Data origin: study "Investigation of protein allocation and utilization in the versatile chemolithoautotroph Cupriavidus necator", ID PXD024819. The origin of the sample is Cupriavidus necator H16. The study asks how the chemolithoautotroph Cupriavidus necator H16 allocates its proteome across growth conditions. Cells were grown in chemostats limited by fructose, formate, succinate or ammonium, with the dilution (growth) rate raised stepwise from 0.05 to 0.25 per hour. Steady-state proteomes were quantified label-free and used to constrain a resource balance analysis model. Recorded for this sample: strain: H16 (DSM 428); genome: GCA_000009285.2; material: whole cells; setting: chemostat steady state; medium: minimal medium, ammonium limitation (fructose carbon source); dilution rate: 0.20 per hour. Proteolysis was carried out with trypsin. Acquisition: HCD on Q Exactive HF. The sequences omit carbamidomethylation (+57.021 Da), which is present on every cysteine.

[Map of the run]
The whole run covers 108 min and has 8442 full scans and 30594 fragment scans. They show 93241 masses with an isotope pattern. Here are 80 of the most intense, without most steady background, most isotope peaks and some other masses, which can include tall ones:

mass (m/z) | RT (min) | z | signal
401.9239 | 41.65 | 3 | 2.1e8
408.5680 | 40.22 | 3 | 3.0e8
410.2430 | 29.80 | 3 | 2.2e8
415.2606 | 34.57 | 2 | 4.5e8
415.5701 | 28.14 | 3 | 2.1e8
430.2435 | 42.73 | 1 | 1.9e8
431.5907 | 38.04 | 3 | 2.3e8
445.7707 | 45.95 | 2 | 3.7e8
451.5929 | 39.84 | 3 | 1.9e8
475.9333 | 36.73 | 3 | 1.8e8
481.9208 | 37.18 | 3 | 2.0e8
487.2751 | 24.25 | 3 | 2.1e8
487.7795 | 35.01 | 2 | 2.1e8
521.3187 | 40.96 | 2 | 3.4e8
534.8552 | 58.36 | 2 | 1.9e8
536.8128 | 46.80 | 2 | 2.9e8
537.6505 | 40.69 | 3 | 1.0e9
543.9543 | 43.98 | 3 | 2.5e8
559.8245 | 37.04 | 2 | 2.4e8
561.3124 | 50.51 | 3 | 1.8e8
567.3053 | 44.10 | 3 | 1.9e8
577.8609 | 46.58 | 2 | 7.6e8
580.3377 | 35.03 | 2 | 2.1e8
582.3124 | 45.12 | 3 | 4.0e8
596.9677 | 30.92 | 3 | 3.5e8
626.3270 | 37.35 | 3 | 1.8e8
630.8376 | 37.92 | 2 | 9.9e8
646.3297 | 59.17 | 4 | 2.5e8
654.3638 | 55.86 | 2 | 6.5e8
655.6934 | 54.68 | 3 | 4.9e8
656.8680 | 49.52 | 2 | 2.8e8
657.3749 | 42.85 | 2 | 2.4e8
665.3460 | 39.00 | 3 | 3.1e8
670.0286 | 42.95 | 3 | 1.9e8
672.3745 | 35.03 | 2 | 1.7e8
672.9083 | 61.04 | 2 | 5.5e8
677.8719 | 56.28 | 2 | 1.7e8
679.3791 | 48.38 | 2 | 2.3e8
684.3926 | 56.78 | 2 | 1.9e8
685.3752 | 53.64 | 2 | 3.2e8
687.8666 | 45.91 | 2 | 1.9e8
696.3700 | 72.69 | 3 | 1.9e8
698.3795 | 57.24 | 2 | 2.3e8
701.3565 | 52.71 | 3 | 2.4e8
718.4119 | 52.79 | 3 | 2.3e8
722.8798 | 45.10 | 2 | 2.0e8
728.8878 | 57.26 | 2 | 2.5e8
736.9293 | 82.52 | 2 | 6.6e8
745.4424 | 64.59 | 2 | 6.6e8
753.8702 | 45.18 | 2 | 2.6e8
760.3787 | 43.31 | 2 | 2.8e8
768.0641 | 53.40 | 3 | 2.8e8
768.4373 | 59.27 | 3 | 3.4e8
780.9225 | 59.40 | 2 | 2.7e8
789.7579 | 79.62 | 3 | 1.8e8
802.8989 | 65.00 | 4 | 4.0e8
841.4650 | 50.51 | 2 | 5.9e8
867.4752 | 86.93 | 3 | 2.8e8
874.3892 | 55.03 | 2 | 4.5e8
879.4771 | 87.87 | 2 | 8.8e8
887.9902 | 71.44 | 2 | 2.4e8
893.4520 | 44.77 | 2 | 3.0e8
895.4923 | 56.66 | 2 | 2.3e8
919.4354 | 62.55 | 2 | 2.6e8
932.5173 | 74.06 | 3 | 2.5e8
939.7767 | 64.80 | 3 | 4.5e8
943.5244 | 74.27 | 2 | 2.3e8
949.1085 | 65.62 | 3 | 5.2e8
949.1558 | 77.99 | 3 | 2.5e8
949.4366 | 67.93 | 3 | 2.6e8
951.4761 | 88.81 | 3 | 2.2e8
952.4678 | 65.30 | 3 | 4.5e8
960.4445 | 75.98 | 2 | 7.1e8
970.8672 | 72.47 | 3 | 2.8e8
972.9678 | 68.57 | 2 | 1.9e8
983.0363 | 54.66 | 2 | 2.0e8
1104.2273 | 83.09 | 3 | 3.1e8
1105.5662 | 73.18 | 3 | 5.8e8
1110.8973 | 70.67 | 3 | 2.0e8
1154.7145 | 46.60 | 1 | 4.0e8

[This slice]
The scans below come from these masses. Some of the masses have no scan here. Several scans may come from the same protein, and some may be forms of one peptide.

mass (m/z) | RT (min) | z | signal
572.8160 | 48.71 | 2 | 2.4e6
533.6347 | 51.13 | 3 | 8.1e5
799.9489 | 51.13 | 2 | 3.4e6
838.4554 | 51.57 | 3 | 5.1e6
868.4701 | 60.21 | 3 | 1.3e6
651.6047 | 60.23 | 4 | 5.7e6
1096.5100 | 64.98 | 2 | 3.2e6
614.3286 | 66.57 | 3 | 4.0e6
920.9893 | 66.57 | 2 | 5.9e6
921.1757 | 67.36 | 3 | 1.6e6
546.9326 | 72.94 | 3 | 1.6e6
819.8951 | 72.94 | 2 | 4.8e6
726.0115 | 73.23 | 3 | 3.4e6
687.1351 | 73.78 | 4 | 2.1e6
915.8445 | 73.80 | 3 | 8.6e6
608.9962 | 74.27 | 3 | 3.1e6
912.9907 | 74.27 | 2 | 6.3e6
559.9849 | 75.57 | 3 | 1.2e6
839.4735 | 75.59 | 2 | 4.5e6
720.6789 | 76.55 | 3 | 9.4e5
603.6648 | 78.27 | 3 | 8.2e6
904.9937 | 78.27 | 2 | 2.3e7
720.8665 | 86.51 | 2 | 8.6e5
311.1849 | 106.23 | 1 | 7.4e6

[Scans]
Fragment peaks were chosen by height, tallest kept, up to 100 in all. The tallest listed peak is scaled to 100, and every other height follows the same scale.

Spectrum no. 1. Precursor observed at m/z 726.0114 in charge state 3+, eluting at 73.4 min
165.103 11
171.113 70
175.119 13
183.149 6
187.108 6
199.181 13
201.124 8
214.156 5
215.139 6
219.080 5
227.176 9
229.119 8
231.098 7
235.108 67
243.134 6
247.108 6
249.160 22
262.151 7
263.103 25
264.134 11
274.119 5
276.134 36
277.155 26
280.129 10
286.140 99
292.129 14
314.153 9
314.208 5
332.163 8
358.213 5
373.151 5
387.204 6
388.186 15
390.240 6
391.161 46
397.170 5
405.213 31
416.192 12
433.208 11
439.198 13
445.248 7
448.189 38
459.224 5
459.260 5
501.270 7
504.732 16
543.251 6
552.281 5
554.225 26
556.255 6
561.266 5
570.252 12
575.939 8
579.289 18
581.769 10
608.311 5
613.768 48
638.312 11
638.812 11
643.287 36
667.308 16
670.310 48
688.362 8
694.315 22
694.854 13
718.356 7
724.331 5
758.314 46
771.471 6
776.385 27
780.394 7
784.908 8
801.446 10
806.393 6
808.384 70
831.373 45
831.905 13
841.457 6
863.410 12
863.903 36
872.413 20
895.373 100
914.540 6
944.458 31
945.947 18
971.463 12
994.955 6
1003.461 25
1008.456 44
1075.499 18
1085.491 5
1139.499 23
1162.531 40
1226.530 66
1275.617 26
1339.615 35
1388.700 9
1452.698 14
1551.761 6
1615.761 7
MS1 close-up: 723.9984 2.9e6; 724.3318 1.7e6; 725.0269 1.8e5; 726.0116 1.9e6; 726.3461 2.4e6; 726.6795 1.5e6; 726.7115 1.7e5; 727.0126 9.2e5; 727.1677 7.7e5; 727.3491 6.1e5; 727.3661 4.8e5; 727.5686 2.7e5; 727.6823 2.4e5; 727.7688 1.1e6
Ranked matches:
* GIDFQYLLSMIHDSFM[Oxidation]SR	very high, 99%
Protein: Phosphoribulokinase, plasmid (cfxP, P19924)
Peak identities:
mz,ion
171.113,b2
175.119,y1
199.181,internal LL-CO
201.124,internal LS
219.080,internal SM
227.176,internal LL
229.119,internal ID
235.108,internal SF
249.160,internal YL-CO
262.151,y2
263.103,internal DF
264.134,internal QY-CO
276.134,internal FQ
277.155,internal YL
286.140,b3
292.129,internal QY
314.153,internal LSM-H2O
314.208,internal LLS
332.163,internal LSM
390.240,internal YLL
391.161,internal DFQ
405.213,a4
416.192,y7-CH4SO(2+)
433.208,b4
439.198,internal FQY
445.248,internal LLSM
448.189,y7(2+)
504.732,y8(2+)
543.251,b5-H2O
552.281,internal FQYL
554.225,internal DFQY
556.255,y4
561.266,b5
570.252,y9(2+)
579.289,y5-CH4SO
581.769,y10-CH4SO(2+)
613.768,y10(2+)
638.312,y11-CH4SO(2+)
638.812,y11-CH4SO(2+) isotope
643.287,y5
670.310,y11(2+)
694.315,y6-CH4SO
724.331,b6
758.314,y6
776.385,y13-CH4SO(2+)
808.384,y13(2+)
831.373,y7-CH4SO
863.410,y14-H2O(2+)
863.903,y14-NH3(2+)
872.413,y14(2+)
895.373,y7
944.458,y8-CH4SO
945.947,y15(2+)
971.463,y16-CH4SO(2+)
994.955,y16-NH3(2+)
1003.461,y16(2+)
1008.456,y8
1075.499,y9-CH4SO
1139.499,y9
1162.531,y10-CH4SO
1226.530,y10
1275.617,y11-CH4SO
1339.615,y11
1388.700,y12-CH4SO
1452.698,y12
1551.761,y13-CH4SO
1615.761,y13

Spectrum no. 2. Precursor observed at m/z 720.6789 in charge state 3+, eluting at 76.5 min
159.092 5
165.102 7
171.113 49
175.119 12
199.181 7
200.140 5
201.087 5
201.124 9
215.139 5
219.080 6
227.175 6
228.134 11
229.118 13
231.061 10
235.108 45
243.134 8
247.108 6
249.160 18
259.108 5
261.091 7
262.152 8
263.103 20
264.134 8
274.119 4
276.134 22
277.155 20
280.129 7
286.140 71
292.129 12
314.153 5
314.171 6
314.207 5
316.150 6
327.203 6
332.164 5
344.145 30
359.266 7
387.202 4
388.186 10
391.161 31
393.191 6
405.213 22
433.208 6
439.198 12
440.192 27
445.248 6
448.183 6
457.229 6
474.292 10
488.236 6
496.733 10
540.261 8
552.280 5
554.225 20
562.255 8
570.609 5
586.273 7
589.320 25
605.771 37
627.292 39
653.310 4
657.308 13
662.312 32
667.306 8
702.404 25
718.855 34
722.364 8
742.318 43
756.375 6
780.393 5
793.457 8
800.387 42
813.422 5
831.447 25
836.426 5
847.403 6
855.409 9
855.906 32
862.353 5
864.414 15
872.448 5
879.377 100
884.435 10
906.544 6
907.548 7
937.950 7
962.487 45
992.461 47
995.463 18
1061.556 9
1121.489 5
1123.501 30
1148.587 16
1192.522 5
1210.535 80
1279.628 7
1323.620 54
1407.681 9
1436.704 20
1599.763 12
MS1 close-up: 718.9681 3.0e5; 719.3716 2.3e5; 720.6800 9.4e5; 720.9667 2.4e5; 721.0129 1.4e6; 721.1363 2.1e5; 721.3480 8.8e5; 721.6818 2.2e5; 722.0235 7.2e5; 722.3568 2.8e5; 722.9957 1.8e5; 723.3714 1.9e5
Compared with scan 1, the neutral mass is about 16.00 Da lighter. The peaks in common include that scan's b2, b3, b4, y1 and y2. Moved by the same mass, divided by the ion's charge: that scan's y4 to 540.261, y5 to 627.292, y6 to 742.318, y7 to 879.377, y7(2+) to 440.192.
Ranked matches:
* GIDFQYLLSMIHDSFMSR	very high, 99%
Protein: Phosphoribulokinase, plasmid (cfxP, P19924)
Peak identities:
mz,ion
171.113,b2
175.119,y1
199.181,internal LL-CO
201.124,internal LS
219.080,internal SM
227.175,internal LL
229.118,internal ID
235.108,internal SF
249.160,internal YL-CO
262.152,y2
263.103,internal DF
264.134,internal QY-CO
276.134,internal FQ
277.155,internal YL
286.140,b3
292.129,internal QY
314.153,y5(2+)
314.207,internal LLS
332.164,internal LSM
391.161,internal DFQ
393.191,y3
405.213,a4
433.208,b4
439.198,internal FQY
440.192,y7(2+)
445.248,internal LLSM
496.733,y8(2+)
540.261,y4
552.280,internal FQYL
554.225,internal DFQY
562.255,y9(2+)
605.771,y10(2+)
627.292,y5
653.310,y11-H2O(2+)
662.312,y11(2+)
718.855,y12(2+)
742.318,y6
800.387,y13(2+)
855.409,y14-H2O(2+)
855.906,y14-NH3(2+)
862.353,y7-NH3
864.414,y14(2+)
879.377,y7
937.950,y15(2+)
992.461,y8
995.463,y16(2+)
1123.501,y9
1192.522,y10-H2O
1210.535,y10
1323.620,y11
1436.704,y12
1599.763,y13

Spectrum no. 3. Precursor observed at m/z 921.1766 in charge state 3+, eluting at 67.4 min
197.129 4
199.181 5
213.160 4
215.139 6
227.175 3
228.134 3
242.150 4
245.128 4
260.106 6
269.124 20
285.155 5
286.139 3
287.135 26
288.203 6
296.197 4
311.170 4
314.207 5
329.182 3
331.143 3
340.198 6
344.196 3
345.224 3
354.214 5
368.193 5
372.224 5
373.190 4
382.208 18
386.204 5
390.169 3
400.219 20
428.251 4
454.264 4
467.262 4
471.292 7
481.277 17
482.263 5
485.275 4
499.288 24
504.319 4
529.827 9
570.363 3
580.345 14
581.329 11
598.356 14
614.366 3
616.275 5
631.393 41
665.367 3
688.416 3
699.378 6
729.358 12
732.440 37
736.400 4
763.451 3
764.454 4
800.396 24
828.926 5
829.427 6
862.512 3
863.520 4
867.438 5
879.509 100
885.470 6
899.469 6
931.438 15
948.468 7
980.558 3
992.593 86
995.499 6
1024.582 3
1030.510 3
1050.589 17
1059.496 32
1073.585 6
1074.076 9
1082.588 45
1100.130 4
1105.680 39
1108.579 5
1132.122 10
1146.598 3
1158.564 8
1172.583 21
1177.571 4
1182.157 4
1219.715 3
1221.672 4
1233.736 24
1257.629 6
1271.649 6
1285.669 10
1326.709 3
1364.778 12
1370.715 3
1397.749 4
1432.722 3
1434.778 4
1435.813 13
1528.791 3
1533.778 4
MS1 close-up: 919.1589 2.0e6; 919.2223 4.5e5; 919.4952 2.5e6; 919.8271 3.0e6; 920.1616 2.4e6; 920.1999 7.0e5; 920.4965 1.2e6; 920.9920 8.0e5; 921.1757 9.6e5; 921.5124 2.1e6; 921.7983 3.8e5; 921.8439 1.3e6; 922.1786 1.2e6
Ranked matches:
* ANTIVVPGGKM[Oxidation]ELAMQLIFTPFVLR	very high, 99%
Protein: Phosphoribulokinase, plasmid (cfxP, P19924)
Peak identities:
mz,ion
197.129,internal VP
199.181,internal LI-CO
213.160,internal IV
215.139,internal TI
227.175,internal LI
242.150,internal QL
245.128,internal PF
260.106,internal MQ
269.124,b3-H2O
287.135,b3
288.203,y2
296.197,internal VVP
311.170,internal VPGG
314.207,internal TIV
329.182,internal NTI
331.143,internal AMQ
340.198,internal PGGK
344.196,internal PFV
372.224,a4
373.190,internal MQL
382.208,b4-H2O
390.169,internal M[Oxidation]EL
400.219,b4
428.251,internal NTIV
471.292,a5
481.277,b5-H2O
482.263,b5-NH3
499.288,b5
570.363,a6
580.345,b6-H2O
581.329,b6-NH3
598.356,b6
614.366,y5-NH3
616.275,internal PGGKM[Oxidation]E
631.393,y5
699.378,b14(2+)
732.440,y6
828.926,b16(2+)
829.427,b16(2+) isotope
879.509,y7
885.470,b17(2+)
992.593,y8
1050.589,y19-CH4SO(2+)
1073.585,y19-H2O(2+)
1074.076,y19-NH3(2+)
1082.588,y19(2+)
1105.680,y9
1132.122,y20(2+)
1233.736,y10
1326.709,b13
1364.778,y11
1397.749,b14
1435.813,y12
1528.791,b15

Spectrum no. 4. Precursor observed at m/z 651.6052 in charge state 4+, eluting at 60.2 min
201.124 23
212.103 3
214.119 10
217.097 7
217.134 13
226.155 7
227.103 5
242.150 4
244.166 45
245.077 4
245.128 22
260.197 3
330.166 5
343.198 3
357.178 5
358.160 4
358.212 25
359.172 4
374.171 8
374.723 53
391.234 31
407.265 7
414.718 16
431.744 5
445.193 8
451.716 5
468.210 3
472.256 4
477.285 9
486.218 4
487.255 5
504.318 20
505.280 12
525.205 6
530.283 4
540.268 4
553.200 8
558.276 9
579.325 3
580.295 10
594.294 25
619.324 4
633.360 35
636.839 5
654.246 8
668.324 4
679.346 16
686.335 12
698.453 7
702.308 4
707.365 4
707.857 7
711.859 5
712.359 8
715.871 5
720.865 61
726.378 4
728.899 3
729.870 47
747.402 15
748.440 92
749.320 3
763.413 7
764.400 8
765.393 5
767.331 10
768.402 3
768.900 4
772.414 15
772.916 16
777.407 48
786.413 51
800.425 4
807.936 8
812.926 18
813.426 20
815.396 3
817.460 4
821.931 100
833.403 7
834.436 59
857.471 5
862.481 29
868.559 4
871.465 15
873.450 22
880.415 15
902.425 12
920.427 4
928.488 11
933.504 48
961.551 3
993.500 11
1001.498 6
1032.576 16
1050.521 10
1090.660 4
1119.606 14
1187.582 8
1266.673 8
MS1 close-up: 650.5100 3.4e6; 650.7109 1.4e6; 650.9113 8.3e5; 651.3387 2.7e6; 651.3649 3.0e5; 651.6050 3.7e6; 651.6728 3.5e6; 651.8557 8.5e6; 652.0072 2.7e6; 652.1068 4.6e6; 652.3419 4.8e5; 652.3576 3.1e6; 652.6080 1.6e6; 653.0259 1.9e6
Ranked matches:
* ADDNHTLILGHIGTLAVNPFIFPK	very high, 99%
Protein: Probable extra-cytoplasmic solute receptor (H16_B0512, Q0K3W5)
Peak identities:
mz,ion
212.103,internal NP
214.119,internal VN
217.134,internal PF-CO
226.155,y2-H2O
244.166,y2
245.128,internal PF
343.198,internal GTLA
358.212,internal PFI
359.172,internal NPF
374.723,y6(2+)
391.234,y3
431.744,y7(2+)
472.256,internal NPFI
504.318,y4
505.280,internal PFIF
525.205,a5
553.200,b5
594.294,b11(2+)
619.324,b18(3+)
654.246,b6
679.346,b13(2+)
720.865,b14-H2O(2+)
729.870,b14(2+)
748.440,y6
749.320,b7-H2O
767.331,b7
777.407,b15-H2O(2+)
786.413,b15(2+)
812.926,b16-H2O(2+)
813.426,b16-H2O(2+) isotope
821.931,b16(2+)
862.481,y7
871.465,b17(2+)
880.415,b8
928.488,b18(2+)
961.551,y8
993.500,b9
1050.521,b10
1187.582,b11
1266.673,y23(2+)

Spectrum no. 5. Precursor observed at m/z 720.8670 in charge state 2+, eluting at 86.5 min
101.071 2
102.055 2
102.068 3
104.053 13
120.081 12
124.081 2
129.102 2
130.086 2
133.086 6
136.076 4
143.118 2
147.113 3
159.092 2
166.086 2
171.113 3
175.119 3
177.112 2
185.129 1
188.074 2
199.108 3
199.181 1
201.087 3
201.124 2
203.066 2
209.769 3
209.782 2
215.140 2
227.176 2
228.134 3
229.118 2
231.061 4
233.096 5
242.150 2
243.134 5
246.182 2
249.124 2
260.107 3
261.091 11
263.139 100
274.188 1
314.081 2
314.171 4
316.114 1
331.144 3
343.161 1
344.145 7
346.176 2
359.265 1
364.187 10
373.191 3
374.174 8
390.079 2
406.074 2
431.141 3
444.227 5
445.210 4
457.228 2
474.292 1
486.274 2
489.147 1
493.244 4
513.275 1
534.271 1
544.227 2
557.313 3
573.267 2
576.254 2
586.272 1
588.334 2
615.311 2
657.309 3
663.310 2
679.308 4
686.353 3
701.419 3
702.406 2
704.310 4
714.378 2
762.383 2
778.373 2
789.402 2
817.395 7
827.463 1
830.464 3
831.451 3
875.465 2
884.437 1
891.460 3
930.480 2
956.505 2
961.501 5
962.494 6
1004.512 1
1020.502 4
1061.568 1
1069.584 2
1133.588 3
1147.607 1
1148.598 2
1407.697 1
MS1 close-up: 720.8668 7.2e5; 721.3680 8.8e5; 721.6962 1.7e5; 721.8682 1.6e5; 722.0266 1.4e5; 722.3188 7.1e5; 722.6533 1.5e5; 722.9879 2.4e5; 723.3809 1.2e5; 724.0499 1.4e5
Ranked matches:
* MELAMQLIFTPF	very high, 99%
Protein: Phosphoribulokinase, plasmid (cfxP, P19924)
Peak identities:
mz,ion
101.071,Q immonium
102.055,E immonium
104.053,M immonium
120.081,F immonium
166.086,y1
171.113,internal TP-CO
185.129,internal LA
199.108,internal TP
199.181,internal LI-CO
215.140,internal EL-CO
227.176,internal LI
233.096,a2
242.150,internal QL
243.134,internal EL
249.124,internal FT
260.107,internal MQ
261.091,b2
263.139,y2
314.171,internal ELA
331.144,internal AMQ
346.176,a3
364.187,y3
373.191,internal MQL
374.174,b3
444.227,internal LAMQ
445.210,b4
486.274,internal MQLI
493.244,y4-H2O
576.254,b5
704.310,b6
789.402,a7
817.395,b7
930.480,b8

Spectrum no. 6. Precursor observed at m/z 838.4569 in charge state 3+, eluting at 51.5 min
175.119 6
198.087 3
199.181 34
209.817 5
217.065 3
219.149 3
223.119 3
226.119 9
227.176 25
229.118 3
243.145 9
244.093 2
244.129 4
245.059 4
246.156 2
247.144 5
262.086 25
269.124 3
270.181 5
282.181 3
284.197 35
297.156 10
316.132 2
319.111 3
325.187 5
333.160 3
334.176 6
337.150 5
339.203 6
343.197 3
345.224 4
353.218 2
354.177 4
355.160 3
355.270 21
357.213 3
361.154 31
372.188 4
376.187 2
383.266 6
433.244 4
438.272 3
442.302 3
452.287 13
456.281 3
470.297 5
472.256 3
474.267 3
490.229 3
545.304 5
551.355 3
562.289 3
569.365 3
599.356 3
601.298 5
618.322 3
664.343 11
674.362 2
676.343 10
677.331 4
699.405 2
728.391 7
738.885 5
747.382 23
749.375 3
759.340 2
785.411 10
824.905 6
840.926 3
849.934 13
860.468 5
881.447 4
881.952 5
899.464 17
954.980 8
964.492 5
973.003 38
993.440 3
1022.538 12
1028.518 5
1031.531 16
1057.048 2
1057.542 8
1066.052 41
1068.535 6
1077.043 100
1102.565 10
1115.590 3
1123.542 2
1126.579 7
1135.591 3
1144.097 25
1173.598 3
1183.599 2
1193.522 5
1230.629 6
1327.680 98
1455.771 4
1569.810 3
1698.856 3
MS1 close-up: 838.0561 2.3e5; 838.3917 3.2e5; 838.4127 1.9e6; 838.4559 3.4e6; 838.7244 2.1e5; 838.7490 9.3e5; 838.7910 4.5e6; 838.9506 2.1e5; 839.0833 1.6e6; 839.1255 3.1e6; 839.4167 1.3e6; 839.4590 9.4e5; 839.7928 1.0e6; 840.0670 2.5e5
Ranked matches:
* LLGVSVFVENKPGAAGNIAMAEVAR	very high, 99%
Protein: Probable extra-cytoplasmic solute receptor (H16_B0512, Q0K3W5)
Peak identities:
mz,ion
175.119,y1
199.181,a2
219.149,internal VF-CO
226.119,internal PGA
227.176,b2
229.118,internal VE
243.145,internal NK
244.093,internal EN
244.129,internal GVS
246.156,y2
247.144,internal VF
270.181,internal LGV
284.197,b3
297.156,internal PGAA
334.176,internal SVF
343.197,internal GVSV
345.224,y3
354.177,internal PGAAG
355.270,a4
357.213,internal LGVS
372.188,internal ENK
376.187,internal FVE
383.266,b4
433.244,internal VSVF
442.302,a5
452.287,b5-H2O
470.297,b5
474.267,y4
490.229,internal FVEN
545.304,y5
551.355,b6-H2O
569.365,b6
664.343,y14(2+)
676.343,y6
728.391,y15(2+)
747.382,y7
785.411,y16(2+)
840.926,y17-H2O(2+)
849.934,y17(2+)
860.468,y8
899.464,y18(2+)
964.492,y19-NH3(2+)
973.003,y19(2+)
1022.538,y20(2+)
1031.531,y10
1057.048,y21-H2O(2+)
1057.542,y21-NH3(2+)
1066.052,y21(2+)
1102.565,y11
1115.590,y22(2+)
1135.591,y23-NH3(2+)
1144.097,y23(2+)
1173.598,y12
1230.629,y13
1327.680,y14
1455.771,y15
1569.810,y16
1698.856,y17

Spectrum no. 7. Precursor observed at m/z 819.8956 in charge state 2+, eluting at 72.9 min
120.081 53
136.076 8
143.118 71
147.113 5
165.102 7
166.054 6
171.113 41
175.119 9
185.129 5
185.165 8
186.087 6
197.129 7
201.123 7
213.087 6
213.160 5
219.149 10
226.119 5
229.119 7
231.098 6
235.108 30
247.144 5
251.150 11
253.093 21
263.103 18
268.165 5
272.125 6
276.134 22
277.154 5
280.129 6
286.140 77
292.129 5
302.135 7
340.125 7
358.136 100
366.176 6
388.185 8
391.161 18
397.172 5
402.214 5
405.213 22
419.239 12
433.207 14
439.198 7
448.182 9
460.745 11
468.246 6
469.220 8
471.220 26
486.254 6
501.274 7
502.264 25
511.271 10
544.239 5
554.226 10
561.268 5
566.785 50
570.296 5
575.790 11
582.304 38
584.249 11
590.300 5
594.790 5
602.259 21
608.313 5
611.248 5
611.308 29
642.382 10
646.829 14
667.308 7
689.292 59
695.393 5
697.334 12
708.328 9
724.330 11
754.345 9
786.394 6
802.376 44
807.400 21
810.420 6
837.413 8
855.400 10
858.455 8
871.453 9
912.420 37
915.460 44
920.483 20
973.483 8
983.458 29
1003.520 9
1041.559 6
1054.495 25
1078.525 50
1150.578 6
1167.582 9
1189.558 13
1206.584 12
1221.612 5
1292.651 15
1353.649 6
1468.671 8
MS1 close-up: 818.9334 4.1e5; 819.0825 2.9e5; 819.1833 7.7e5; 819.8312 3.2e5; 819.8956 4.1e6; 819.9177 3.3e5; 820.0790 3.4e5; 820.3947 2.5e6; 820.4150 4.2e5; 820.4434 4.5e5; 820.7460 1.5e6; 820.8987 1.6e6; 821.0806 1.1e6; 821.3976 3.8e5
Against scan 2, the neutral mass is about 521.24 Da lighter. The peaks in common include that scan's b2, b3 and b4. Shifted by that mass: that scan's y7 to 358.136 (y3 here), y8 to 471.220 (y4 here), y9 to 602.259 (y5 here), y10 to 689.292 (y6 here), y11 to 802.376 (y7 here).
Ranked matches:
* GIDFQYLLSMIHDS	very high, 99%
Protein: Phosphoribulokinase, plasmid (cfxP, P19924)
Peak identities:
mz,ion
120.081,F immonium
136.076,Y immonium
143.118,a2
171.113,b2
201.123,internal LS
229.119,internal ID
235.108,internal DF-CO
251.150,internal IH
253.093,internal HD
263.103,internal DF
276.134,internal FQ
277.154,internal YL
286.140,b3
292.129,internal QY
340.125,y3-H2O
358.136,y3
366.176,internal IHD
391.161,internal DFQ
405.213,a4
433.207,b4
439.198,internal FQY
469.220,internal SMIH
471.220,y4
544.239,b5-NH3
554.226,internal DFQY
561.268,b5
584.249,y5-H2O
594.790,y10-H2O(2+)
602.259,y5
689.292,y6
724.330,b6
802.376,y7
837.413,b7
915.460,y8
1078.525,y9
1189.558,y10-NH3
1206.584,y10
1353.649,y11
1468.671,y12

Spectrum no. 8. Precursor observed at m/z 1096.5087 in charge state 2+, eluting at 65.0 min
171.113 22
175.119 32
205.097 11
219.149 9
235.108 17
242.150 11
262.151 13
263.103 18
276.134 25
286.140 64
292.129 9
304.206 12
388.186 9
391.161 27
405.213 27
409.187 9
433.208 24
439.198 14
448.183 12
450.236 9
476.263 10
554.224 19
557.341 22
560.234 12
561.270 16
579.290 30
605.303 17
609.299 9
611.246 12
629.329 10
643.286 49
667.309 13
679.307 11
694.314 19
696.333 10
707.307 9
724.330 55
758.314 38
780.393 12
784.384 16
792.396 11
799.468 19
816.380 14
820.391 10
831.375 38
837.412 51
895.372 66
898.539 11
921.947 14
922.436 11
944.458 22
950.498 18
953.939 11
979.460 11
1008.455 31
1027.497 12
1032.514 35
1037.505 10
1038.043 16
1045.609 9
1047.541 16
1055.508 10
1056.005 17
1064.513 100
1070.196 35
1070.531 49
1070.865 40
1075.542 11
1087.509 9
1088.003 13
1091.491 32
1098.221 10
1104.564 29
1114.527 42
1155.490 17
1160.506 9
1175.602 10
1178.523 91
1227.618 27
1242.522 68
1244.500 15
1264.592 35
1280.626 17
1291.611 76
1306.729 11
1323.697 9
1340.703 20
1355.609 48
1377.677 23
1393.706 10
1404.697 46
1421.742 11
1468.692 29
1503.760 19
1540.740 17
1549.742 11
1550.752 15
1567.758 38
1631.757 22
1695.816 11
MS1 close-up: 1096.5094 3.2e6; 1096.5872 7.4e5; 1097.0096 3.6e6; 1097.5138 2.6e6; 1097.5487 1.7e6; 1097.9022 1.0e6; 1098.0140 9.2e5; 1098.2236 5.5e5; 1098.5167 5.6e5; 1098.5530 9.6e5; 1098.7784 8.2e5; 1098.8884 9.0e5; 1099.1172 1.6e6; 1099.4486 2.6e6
Relative to scan 1, this peptide measures about 15.99 Da heavier. Recurring here: that scan's b5, b6, y1, y2, y5, y6, y7 and y8. Shifted by that mass: scan 1's y9 to 1155.490, y10 to 1242.522, y11 to 1355.609, y12 to 1468.692, y13 to 1631.757.
Ranked matches:
* GIDFQYLLSM[Oxidation]IHDSFM[Oxidation]SR	very high, 99%
Protein: Phosphoribulokinase, plasmid (cfxP, P19924)
Peak identities:
mz,ion
171.113,b2
175.119,y1
262.151,y2
286.140,b3
391.161,internal DFQ
405.213,a4
409.187,y3
433.208,b4
439.198,internal FQY
554.224,internal DFQY
561.270,b5
579.290,y5-CH4SO
643.286,y5
694.314,y6-CH4SO
696.333,a6
707.307,b6-NH3
724.330,b6
758.314,y6
784.384,y13-CH4SO(2+)
816.380,y13(2+)
820.391,b7-NH3
831.375,y7-CH4SO
837.412,b7
895.372,y7
921.947,y15-CH4SO(2+)
944.458,y8-CH4SO
950.498,b8
953.939,y15(2+)
1008.455,y8
1064.513,prec-CH4SO(2+)
1087.509,prec-H2O(2+)
1088.003,prec-NH3(2+)
1091.491,y9-CH4SO
1155.490,y9
1178.523,y10-CH4SO
1242.522,y10
1280.626,b11-NH3
1291.611,y11-CH4SO
1355.609,y11
1404.697,y12-CH4SO
1468.692,y12
1549.742,b13
1550.752,b13 isotope
1567.758,y13-CH4SO
1631.757,y13
1695.816,y14-CH4SO

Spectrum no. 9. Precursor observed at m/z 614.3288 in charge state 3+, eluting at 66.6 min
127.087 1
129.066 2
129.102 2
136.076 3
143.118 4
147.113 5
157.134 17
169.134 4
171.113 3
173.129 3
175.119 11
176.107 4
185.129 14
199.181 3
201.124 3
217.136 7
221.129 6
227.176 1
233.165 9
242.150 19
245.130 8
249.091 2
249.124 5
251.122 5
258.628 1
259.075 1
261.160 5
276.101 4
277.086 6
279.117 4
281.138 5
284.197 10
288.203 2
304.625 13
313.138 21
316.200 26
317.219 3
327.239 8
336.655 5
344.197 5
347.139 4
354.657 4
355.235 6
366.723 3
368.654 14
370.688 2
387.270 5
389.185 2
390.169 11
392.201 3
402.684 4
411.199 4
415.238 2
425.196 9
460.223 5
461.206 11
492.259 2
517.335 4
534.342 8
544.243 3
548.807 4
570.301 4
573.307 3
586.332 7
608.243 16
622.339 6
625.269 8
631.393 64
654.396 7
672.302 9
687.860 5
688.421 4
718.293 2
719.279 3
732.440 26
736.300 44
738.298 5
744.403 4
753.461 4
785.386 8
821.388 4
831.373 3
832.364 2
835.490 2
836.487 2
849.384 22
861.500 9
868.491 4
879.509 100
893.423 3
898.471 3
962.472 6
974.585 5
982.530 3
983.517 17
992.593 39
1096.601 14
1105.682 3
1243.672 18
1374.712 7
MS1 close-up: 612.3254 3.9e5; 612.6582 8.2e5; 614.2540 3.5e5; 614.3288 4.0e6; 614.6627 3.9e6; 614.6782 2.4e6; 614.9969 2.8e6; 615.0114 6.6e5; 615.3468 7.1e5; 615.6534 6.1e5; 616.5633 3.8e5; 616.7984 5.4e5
Against scan 3, this peptide measures about 920.54 Da lighter. Shared peaks include scan 3's y2, y5, y6, y7, y8 and y9. Shifted by that mass: that scan's b15 to 608.243 (b5 here).
Ranked matches:
* M[Oxidation]ELAM[Oxidation]QLIFTPFVLR	very high, 99%
Protein: Phosphoribulokinase, plasmid (cfxP, P19924)
Peak identities:
mz,ion
157.134,internal LA-CO
175.119,y1
185.129,internal LA
199.181,internal LI-CO
217.136,internal PF-CO
221.129,internal FT-CO
227.176,internal LI
233.165,internal IF-CO
242.150,internal QL
245.130,internal PF
249.091,a2
249.124,internal FT
259.075,b2-H2O
261.160,internal IF
276.101,internal M[Oxidation]Q
277.086,b2
288.203,y2
316.200,y5(2+)
344.197,internal PFV
347.139,internal AM[Oxidation]Q
355.235,internal QLI
366.723,y6(2+)
387.270,y3
389.185,internal M[Oxidation]QL
390.169,b3
460.223,internal LAM[Oxidation]Q
461.206,b4
534.342,y4
544.243,b5-CH4SO
608.243,b5
631.393,y5
672.302,b6-CH4SO
718.293,b6-H2O
719.279,b6-NH3
732.440,y6
736.300,b6
785.386,b7-CH4SO
821.388,a7
831.373,b7-H2O
832.364,b7-NH3
849.384,b7
861.500,y7-H2O
879.509,y7
898.471,b8-CH4SO
962.472,b8
974.585,y8-H2O
992.593,y8
1105.682,y9

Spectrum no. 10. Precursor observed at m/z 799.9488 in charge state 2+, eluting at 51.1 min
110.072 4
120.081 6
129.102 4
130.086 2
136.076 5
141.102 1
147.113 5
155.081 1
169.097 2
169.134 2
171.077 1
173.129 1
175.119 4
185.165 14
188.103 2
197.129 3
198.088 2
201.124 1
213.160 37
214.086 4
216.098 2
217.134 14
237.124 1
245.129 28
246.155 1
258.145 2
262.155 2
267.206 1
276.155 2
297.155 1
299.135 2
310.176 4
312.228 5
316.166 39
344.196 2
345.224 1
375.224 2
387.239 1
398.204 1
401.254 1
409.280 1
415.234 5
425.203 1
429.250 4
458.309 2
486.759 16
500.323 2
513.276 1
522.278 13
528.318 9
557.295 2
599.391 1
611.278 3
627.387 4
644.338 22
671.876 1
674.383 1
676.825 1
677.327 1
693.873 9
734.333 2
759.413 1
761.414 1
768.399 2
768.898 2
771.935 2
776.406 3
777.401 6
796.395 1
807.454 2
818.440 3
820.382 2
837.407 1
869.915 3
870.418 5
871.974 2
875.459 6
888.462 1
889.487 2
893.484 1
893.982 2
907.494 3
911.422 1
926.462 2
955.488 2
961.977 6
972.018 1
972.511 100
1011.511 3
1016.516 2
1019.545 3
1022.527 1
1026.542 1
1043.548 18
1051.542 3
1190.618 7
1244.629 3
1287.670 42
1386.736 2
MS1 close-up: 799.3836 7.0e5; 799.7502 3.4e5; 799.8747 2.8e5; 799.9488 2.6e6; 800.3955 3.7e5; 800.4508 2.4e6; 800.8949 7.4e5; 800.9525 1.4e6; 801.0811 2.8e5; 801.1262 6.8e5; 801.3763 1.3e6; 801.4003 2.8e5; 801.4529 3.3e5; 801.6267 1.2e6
Ranked matches:
* LVVPFAPGGSSEIVAR	very high, 99%
Protein: Probable extra-cytoplasmic solute receptor (H16_B0512, Q0K3W5)
Peak identities:
mz,ion
120.081,F immonium
141.102,internal AP-CO
155.081,internal PG
169.097,internal AP
169.134,internal VP-CO
175.119,y1
185.165,a2
197.129,internal VP
213.160,b2
217.134,internal PF-CO
245.129,internal PF
246.155,y2
299.135,internal PGGS
312.228,b3
316.166,internal PFA
344.196,internal VPF
345.224,y3
409.280,b4
415.234,internal VPFA
458.309,y4
486.759,y10(2+)
513.276,y11-H2O(2+)
522.278,y11(2+)
599.391,a6
627.387,b6
644.338,y13(2+)
674.383,y6
693.873,y14(2+)
761.414,y7
818.440,y8
875.459,y9
955.488,y10-NH3
972.511,y10
1043.548,y11
1190.618,y12
1287.670,y13
1386.736,y14

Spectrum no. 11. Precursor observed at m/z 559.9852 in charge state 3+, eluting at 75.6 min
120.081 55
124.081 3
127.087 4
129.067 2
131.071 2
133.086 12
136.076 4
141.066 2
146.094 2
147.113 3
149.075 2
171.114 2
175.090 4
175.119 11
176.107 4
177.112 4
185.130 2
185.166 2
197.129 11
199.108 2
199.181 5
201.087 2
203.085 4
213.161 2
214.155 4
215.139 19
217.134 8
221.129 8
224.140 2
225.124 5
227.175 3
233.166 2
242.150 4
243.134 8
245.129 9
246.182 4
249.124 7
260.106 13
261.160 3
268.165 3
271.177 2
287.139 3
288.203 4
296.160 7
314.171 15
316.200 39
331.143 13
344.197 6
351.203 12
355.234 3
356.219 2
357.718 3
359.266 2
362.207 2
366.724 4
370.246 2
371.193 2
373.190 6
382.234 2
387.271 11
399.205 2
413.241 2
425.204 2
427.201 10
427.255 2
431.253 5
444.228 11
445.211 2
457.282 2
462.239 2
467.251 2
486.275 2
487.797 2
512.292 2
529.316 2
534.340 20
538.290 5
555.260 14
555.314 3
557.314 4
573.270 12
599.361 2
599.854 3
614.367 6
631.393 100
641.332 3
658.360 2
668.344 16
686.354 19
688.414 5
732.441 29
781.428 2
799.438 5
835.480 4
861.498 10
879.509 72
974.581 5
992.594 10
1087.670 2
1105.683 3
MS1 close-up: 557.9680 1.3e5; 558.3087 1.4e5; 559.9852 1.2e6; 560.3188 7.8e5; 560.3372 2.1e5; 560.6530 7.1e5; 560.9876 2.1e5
Against scan 9, the neutral mass is about 163.03 Da lighter. The peaks in common include that scan's y4, y5, y5(2+), y6, y6(2+), y7, y8 and y9. Shifted by that mass: scan 9's b5 to 445.211 (b4 here), b6 to 573.270 (b5 here), b7 to 686.354 (b6 here), b8 to 799.438 (b7 here).
Ranked matches:
* ELAMQLIFTPFVLR	very high, 99%
Protein: Phosphoribulokinase, plasmid (cfxP, P19924)
Peak identities:
mz,ion
120.081,F immonium
171.114,internal TP-CO
175.090,internal AM-CO
175.119,y1
185.130,internal LA
185.166,internal VL-CO
199.108,internal TP
199.181,internal LI-CO
203.085,internal AM
213.161,internal VL
214.155,internal QL-CO
215.139,a2
217.134,internal PF-CO
221.129,internal FT-CO
225.124,b2-H2O
227.175,internal LI
233.166,internal IF-CO
242.150,internal QL
243.134,b2
245.129,internal PF
249.124,internal FT
260.106,internal MQ
261.160,internal IF
271.177,y2-NH3
288.203,y2
296.160,b3-H2O
314.171,b3
316.200,y5(2+)
331.143,internal AMQ
344.197,internal PFV
355.234,internal QLI
357.718,y6-H2O(2+)
362.207,internal IFT
366.724,y6(2+)
370.246,y3-NH3
373.190,internal MQL
387.271,y3
427.201,b4-H2O
431.253,y7-H2O(2+)
444.228,internal LAMQ
445.211,b4
457.282,internal PFVL
486.275,internal MQLI
487.797,y8-H2O(2+)
534.340,y4
555.260,b5-H2O
573.270,b5
614.367,y5-NH3
631.393,y5
658.360,a6
668.344,b6-H2O
686.354,b6
732.441,y6
781.428,b7-H2O
799.438,b7
861.498,y7-H2O
879.509,y7
974.581,y8-H2O
992.594,y8
1087.670,y9-H2O
1105.683,y9

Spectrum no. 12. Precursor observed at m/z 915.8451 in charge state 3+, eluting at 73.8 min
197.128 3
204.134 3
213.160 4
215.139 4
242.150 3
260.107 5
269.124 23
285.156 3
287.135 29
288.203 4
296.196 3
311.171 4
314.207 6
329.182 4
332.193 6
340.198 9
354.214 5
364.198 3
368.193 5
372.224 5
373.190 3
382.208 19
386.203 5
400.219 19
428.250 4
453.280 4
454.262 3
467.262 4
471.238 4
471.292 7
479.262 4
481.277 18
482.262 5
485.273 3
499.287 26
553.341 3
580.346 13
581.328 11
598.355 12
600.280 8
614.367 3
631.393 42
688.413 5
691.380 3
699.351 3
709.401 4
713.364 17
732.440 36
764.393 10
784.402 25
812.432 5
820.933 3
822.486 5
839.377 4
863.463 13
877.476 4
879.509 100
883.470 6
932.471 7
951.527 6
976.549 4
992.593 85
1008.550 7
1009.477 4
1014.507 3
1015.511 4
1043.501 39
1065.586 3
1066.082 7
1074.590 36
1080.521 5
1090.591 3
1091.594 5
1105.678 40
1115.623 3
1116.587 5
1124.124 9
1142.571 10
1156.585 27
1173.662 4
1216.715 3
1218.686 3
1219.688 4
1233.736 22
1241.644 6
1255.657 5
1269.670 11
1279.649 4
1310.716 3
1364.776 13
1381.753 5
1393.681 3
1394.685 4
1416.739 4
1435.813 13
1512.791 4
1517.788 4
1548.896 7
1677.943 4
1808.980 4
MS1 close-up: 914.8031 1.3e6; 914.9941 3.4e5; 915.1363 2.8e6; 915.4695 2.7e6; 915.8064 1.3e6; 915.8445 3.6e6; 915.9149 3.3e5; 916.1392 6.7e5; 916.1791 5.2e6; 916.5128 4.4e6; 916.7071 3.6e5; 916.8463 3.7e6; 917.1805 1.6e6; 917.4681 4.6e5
Compared with scan 3, this peptide measures about 15.99 Da lighter. Shared peaks include that scan's y5, y6, y7, y8, y9, y10, y11 and y12. Moved by the same mass, divided by the ion's charge: scan 3's b13 to 1310.716, b14 to 1381.753, b14(2+) to 691.380, b15 to 1512.791, b16(2+) to 820.933.
Ranked matches:
* ANTIVVPGGKMELAMQLIFTPFVLR	very high, 99%
Protein: Phosphoribulokinase, plasmid (cfxP, P19924)
Peak identities:
mz,ion
197.128,internal VP
213.160,internal IV
215.139,internal TI
242.150,internal QL
260.107,internal MQ
269.124,b3-H2O
287.135,b3
288.203,y2
296.196,internal VVP
311.171,internal VPGG
314.207,internal TIV
329.182,internal NTI
340.198,internal PGGK
372.224,a4
373.190,internal MQL
382.208,b4-H2O
400.219,b4
428.250,internal NTIV
471.238,internal PGGKM
471.292,a5
481.277,b5-H2O
482.262,b5-NH3
499.287,b5
553.341,y9(2+)
580.346,b6-H2O
581.328,b6-NH3
598.355,b6
600.280,internal PGGKME
614.367,y5-NH3
631.393,y5
691.380,b14(2+)
709.401,y12-H2O(2+)
732.440,y6
820.933,b16(2+)
877.476,b17(2+)
879.509,y7
992.593,y8
1065.586,y19-H2O(2+)
1066.082,y19-NH3(2+)
1074.590,y19(2+)
1105.678,y9
1124.124,y20(2+)
1173.662,y21(2+)
1216.715,y10-NH3
1233.736,y10
1310.716,b13
1364.776,y11
1381.753,b14
1435.813,y12
1512.791,b15
1548.896,y13
1677.943,y14
1808.980,y15

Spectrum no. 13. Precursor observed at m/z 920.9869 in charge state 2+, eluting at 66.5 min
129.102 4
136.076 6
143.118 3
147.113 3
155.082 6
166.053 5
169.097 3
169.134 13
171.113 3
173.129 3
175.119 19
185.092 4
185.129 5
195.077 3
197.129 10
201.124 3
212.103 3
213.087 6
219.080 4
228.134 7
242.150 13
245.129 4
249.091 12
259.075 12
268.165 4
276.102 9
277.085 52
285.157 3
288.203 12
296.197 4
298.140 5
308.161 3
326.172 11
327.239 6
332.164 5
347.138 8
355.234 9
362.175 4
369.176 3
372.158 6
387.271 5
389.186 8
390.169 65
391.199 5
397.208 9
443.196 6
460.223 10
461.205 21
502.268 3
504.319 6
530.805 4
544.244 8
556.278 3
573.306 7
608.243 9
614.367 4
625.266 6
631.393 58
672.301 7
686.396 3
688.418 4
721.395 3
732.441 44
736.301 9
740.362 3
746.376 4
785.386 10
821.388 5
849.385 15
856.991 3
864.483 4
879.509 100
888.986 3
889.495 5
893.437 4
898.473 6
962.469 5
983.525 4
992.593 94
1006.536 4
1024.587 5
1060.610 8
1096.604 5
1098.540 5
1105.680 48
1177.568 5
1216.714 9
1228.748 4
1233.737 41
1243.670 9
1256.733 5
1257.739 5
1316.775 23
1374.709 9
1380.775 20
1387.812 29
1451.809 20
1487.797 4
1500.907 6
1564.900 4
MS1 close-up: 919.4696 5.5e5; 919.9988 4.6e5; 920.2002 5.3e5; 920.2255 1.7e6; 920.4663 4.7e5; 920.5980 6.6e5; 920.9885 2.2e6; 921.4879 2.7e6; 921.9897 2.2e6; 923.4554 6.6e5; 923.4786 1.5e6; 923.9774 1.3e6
The same neutral mass as scan 9, at another charge and at about the same time. Recurring here: that scan's y1, y2, y3, y5, y6, y7, y8 and y9.
Ranked matches:
* M[Oxidation]ELAM[Oxidation]QLIFTPFVLR	very high, 99%
Protein: Phosphoribulokinase, plasmid (cfxP, P19924)
Peak identities:
mz,ion
175.119,y1
185.129,internal LA
213.087,b2-CH4SO
219.080,internal AM[Oxidation]
242.150,internal QL
245.129,internal PF
249.091,a2
259.075,b2-H2O
276.102,internal M[Oxidation]Q
277.085,b2
288.203,y2
326.172,b3-CH4SO
332.164,internal LAM[Oxidation]
347.138,internal AM[Oxidation]Q
355.234,internal QLI
362.175,a3
372.158,b3-H2O
387.271,y3
389.186,internal M[Oxidation]QL
390.169,b3
397.208,b4-CH4SO
443.196,b4-H2O
460.223,internal LAM[Oxidation]Q
461.205,b4
502.268,internal M[Oxidation]QLI
544.244,b5-CH4SO
608.243,b5
614.367,y5-NH3
631.393,y5
672.301,b6-CH4SO
732.441,y6
736.301,b6
785.386,b7-CH4SO
821.388,a7
849.385,b7
879.509,y7
888.986,prec-CH4SO(2+)
889.495,prec-CH4SO(2+) isotope
898.473,b8-CH4SO
962.469,b8
992.593,y8
1105.680,y9
1216.714,y10-NH3
1233.737,y10
1316.775,y11-CH4SO
1380.775,y11
1387.812,y12-CH4SO
1451.809,y12
1564.900,y13

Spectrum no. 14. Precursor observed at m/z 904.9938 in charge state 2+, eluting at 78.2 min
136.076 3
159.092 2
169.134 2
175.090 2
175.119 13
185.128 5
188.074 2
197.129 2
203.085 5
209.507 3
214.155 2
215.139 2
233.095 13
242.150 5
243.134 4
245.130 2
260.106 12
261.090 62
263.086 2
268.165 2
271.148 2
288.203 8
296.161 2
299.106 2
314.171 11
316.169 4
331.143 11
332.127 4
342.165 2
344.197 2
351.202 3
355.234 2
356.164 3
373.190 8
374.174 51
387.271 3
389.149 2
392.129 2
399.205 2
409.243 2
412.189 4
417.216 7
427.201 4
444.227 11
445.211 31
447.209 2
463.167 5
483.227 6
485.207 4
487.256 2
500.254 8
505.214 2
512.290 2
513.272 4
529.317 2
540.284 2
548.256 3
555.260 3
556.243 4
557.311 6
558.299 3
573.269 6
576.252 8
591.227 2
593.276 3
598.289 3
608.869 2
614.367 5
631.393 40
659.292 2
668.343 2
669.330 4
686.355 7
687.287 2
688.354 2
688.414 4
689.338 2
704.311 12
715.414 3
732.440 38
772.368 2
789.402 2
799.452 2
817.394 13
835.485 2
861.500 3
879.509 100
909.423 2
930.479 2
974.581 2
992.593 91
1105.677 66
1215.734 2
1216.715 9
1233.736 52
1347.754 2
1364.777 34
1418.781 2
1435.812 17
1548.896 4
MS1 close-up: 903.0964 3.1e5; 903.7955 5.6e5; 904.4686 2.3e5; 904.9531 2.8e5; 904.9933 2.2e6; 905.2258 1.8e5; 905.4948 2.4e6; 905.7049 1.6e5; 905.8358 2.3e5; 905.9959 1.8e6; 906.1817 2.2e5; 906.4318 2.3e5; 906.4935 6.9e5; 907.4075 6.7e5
Compared with scan 13, this peptide measures about 31.99 Da lighter. Recurring here: that scan's y2, y3, y5, y6, y7, y8, y9 and y10. Moved by the same mass: scan 13's b5 to 576.252, b6 to 704.311, b7 to 817.394, b8 to 930.479.
Ranked matches:
* MELAMQLIFTPFVLR	very high, 99%
Protein: Phosphoribulokinase, plasmid (cfxP, P19924)
Peak identities:
mz,ion
175.090,internal AM-CO
175.119,y1
185.128,internal LA
203.085,internal AM
214.155,internal QL-CO
215.139,internal EL-CO
233.095,a2
242.150,internal QL
243.134,internal EL
245.130,internal PF
260.106,internal MQ
261.090,b2
288.203,y2
296.161,internal ELA-H2O
314.171,internal ELA
316.169,internal LAM
331.143,internal AMQ
344.197,internal PFV
355.234,internal QLI
356.164,b3-H2O
373.190,internal MQL
374.174,b3
387.271,y3
417.216,a4
427.201,b4-H2O
444.227,internal LAMQ
445.211,b4
548.256,a5
576.252,b5
614.367,y5-NH3
631.393,y5
687.287,b6-NH3
704.311,b6
715.414,y6-NH3
732.440,y6
789.402,a7
817.394,b7
861.500,y7-H2O
879.509,y7
930.479,b8
974.581,y8-H2O
992.593,y8
1105.677,y9
1215.734,y10-H2O
1216.715,y10-NH3
1233.736,y10
1347.754,y11-NH3
1364.777,y11
1418.781,y12-NH3
1435.812,y12
1548.896,y13

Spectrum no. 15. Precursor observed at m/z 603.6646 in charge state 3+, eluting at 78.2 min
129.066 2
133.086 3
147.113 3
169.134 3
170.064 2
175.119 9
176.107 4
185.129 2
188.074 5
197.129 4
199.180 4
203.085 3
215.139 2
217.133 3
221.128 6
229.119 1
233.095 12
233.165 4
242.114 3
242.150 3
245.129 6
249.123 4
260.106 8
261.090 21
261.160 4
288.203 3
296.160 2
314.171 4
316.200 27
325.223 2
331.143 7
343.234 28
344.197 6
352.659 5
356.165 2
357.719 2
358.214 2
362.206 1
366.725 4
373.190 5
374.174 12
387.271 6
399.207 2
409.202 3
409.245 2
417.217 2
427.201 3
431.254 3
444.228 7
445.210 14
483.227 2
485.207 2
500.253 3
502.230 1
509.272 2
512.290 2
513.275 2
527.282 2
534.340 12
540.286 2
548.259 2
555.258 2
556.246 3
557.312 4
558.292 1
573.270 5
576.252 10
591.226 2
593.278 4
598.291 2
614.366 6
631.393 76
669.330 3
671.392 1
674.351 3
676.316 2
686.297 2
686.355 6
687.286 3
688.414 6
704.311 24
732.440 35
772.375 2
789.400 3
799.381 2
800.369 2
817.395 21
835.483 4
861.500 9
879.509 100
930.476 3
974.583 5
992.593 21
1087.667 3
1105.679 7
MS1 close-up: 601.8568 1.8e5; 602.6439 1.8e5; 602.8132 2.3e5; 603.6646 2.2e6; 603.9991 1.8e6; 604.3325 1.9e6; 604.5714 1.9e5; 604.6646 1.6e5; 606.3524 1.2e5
Same neutral mass as scan 14, at another charge and at about the same time. The peaks in common include scan 14's y1, y2, y3, y5, y6, y7, y8 and y9.
Ranked matches:
* MELAMQLIFTPFVLR	very high, 99%
Protein: Phosphoribulokinase, plasmid (cfxP, P19924)
Peak identities:
mz,ion
175.119,y1
185.129,internal LA
203.085,internal AM
217.133,internal PF-CO
221.128,internal FT-CO
233.095,a2
233.165,internal IF-CO
242.150,internal QL
245.129,internal PF
249.123,internal FT
260.106,internal MQ
261.090,b2
261.160,internal IF
288.203,y2
296.160,internal ELA-H2O
314.171,internal ELA
316.200,y5(2+)
331.143,internal AMQ
344.197,internal PFV
356.165,b3-H2O
357.719,y6-H2O(2+)
358.214,y6-NH3(2+)
362.206,internal IFT
366.725,y6(2+)
373.190,internal MQL
374.174,b3
387.271,y3
417.217,a4
427.201,b4-H2O
431.254,y7-H2O(2+)
444.228,internal LAMQ
445.210,b4
534.340,y4
548.259,a5
576.252,b5
614.366,y5-NH3
631.393,y5
676.316,a6
686.297,b6-H2O
687.286,b6-NH3
704.311,b6
732.440,y6
789.400,a7
799.381,b7-H2O
800.369,b7-NH3
817.395,b7
861.500,y7-H2O
879.509,y7
930.476,b8
974.583,y8-H2O
992.593,y8
1087.667,y9-H2O
1105.679,y9

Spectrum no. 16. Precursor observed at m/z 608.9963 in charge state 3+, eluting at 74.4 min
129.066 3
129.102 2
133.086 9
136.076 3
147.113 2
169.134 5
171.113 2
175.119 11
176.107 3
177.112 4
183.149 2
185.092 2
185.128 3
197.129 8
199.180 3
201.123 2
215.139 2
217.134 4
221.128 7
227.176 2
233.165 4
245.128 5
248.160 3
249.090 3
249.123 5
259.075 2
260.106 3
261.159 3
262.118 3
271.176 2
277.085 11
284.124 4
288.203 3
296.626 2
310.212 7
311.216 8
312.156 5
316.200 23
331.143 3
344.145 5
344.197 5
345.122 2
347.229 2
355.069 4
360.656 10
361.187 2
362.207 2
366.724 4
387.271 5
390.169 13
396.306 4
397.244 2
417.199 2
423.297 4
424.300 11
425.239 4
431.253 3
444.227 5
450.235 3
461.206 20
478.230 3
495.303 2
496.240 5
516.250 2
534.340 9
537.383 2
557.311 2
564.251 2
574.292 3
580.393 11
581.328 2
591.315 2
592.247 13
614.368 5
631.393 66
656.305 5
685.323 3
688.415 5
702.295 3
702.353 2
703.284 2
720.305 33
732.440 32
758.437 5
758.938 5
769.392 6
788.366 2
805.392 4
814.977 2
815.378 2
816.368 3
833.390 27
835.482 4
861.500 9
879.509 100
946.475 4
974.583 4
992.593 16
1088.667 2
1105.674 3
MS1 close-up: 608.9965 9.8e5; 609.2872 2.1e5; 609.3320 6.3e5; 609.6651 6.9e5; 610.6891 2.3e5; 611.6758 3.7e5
Relative to scan 13, the neutral mass is about 15.99 Da lighter. Recurring here: that scan's y1, y2, y3, y5, y6, y7, y8 and y9. Moved by the same mass: scan 13's b5 to 592.247, b6 to 720.305, b7 to 833.390, b8 to 946.475.
Ranked matches:
* M[Oxidation]ELAMQLIFTPFVLR	very high, 99%
Protein: Phosphoribulokinase, plasmid (cfxP, P19924)
Peak identities:
mz,ion
175.119,y1
185.128,internal LA
199.180,internal LI-CO
217.134,internal PF-CO
221.128,internal FT-CO
227.176,internal LI
233.165,internal IF-CO
245.128,internal PF
249.090,a2
249.123,internal FT
259.075,b2-H2O
260.106,internal MQ
261.159,internal IF
271.176,y2-NH3
277.085,b2
288.203,y2
316.200,y5(2+)
331.143,internal AMQ
344.197,internal PFV
362.207,internal IFT
366.724,y6(2+)
387.271,y3
390.169,b3
431.253,y7-H2O(2+)
444.227,internal LAMQ
461.206,b4
534.340,y4
564.251,a5
592.247,b5
614.368,y5-NH3
631.393,y5
656.305,b6-CH4SO
702.295,b6-H2O
703.284,b6-NH3
720.305,b6
732.440,y6
769.392,b7-CH4SO
805.392,a7
815.378,b7-H2O
816.368,b7-NH3
833.390,b7
861.500,y7-H2O
879.509,y7
946.475,b8
974.583,y8-H2O
992.593,y8
1105.674,y9

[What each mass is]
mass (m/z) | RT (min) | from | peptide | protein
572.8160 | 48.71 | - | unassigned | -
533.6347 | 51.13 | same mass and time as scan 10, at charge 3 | LVVPFAPGGSSEIVAR | Probable extra-cytoplasmic solute receptor (Q0K3W5)
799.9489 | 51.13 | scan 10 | LVVPFAPGGSSEIVAR | Probable extra-cytoplasmic solute receptor (Q0K3W5)
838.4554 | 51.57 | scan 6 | LLGVSVFVENKPGAAGNIAMAEVAR | Probable extra-cytoplasmic solute receptor (Q0K3W5)
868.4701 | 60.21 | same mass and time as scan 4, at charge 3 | ADDNHTLILGHIGTLAVNPFIFPK | Probable extra-cytoplasmic solute receptor (Q0K3W5)
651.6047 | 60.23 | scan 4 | ADDNHTLILGHIGTLAVNPFIFPK | Probable extra-cytoplasmic solute receptor (Q0K3W5)
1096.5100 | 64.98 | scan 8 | GIDFQYLLSM[Oxidation]IHDSFM[Oxidation]SR | cfxP
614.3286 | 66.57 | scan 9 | M[Oxidation]ELAM[Oxidation]QLIFTPFVLR | cfxP
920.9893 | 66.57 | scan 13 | M[Oxidation]ELAM[Oxidation]QLIFTPFVLR | cfxP
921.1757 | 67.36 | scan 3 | ANTIVVPGGKM[Oxidation]ELAMQLIFTPFVLR | cfxP
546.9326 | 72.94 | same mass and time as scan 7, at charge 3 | GIDFQYLLSMIHDS | cfxP
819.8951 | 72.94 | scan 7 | GIDFQYLLSMIHDS | cfxP
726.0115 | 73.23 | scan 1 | GIDFQYLLSMIHDSFM[Oxidation]SR | cfxP
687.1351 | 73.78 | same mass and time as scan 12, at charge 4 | ANTIVVPGGKMELAMQLIFTPFVLR | cfxP
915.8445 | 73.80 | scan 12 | ANTIVVPGGKMELAMQLIFTPFVLR | cfxP
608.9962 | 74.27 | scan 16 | M[Oxidation]ELAMQLIFTPFVLR | cfxP
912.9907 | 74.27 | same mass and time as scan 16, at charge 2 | M[Oxidation]ELAMQLIFTPFVLR | cfxP
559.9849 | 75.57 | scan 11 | ELAMQLIFTPFVLR | cfxP
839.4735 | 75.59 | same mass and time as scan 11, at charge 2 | ELAMQLIFTPFVLR | cfxP
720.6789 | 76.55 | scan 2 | GIDFQYLLSMIHDSFMSR | cfxP
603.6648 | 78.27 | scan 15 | MELAMQLIFTPFVLR | cfxP
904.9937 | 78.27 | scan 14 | MELAMQLIFTPFVLR | cfxP
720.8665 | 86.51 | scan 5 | MELAMQLIFTPF | cfxP
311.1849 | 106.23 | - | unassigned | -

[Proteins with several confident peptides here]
- Scans 1, 2, 3, 5, 7, 8, 9, 11, 12, 13, 14, 15 and 16: 6 peptides of Phosphoribulokinase, plasmid (cfxP, P19924). These scans cover residues 240-282 of its 292 residues.
- Scans 4, 6 and 10: 3 peptides of Probable extra-cytoplasmic solute receptor (H16_B0512, Q0K3W5). These scans cover residues 40-55 and 64-112 of its 329 residues.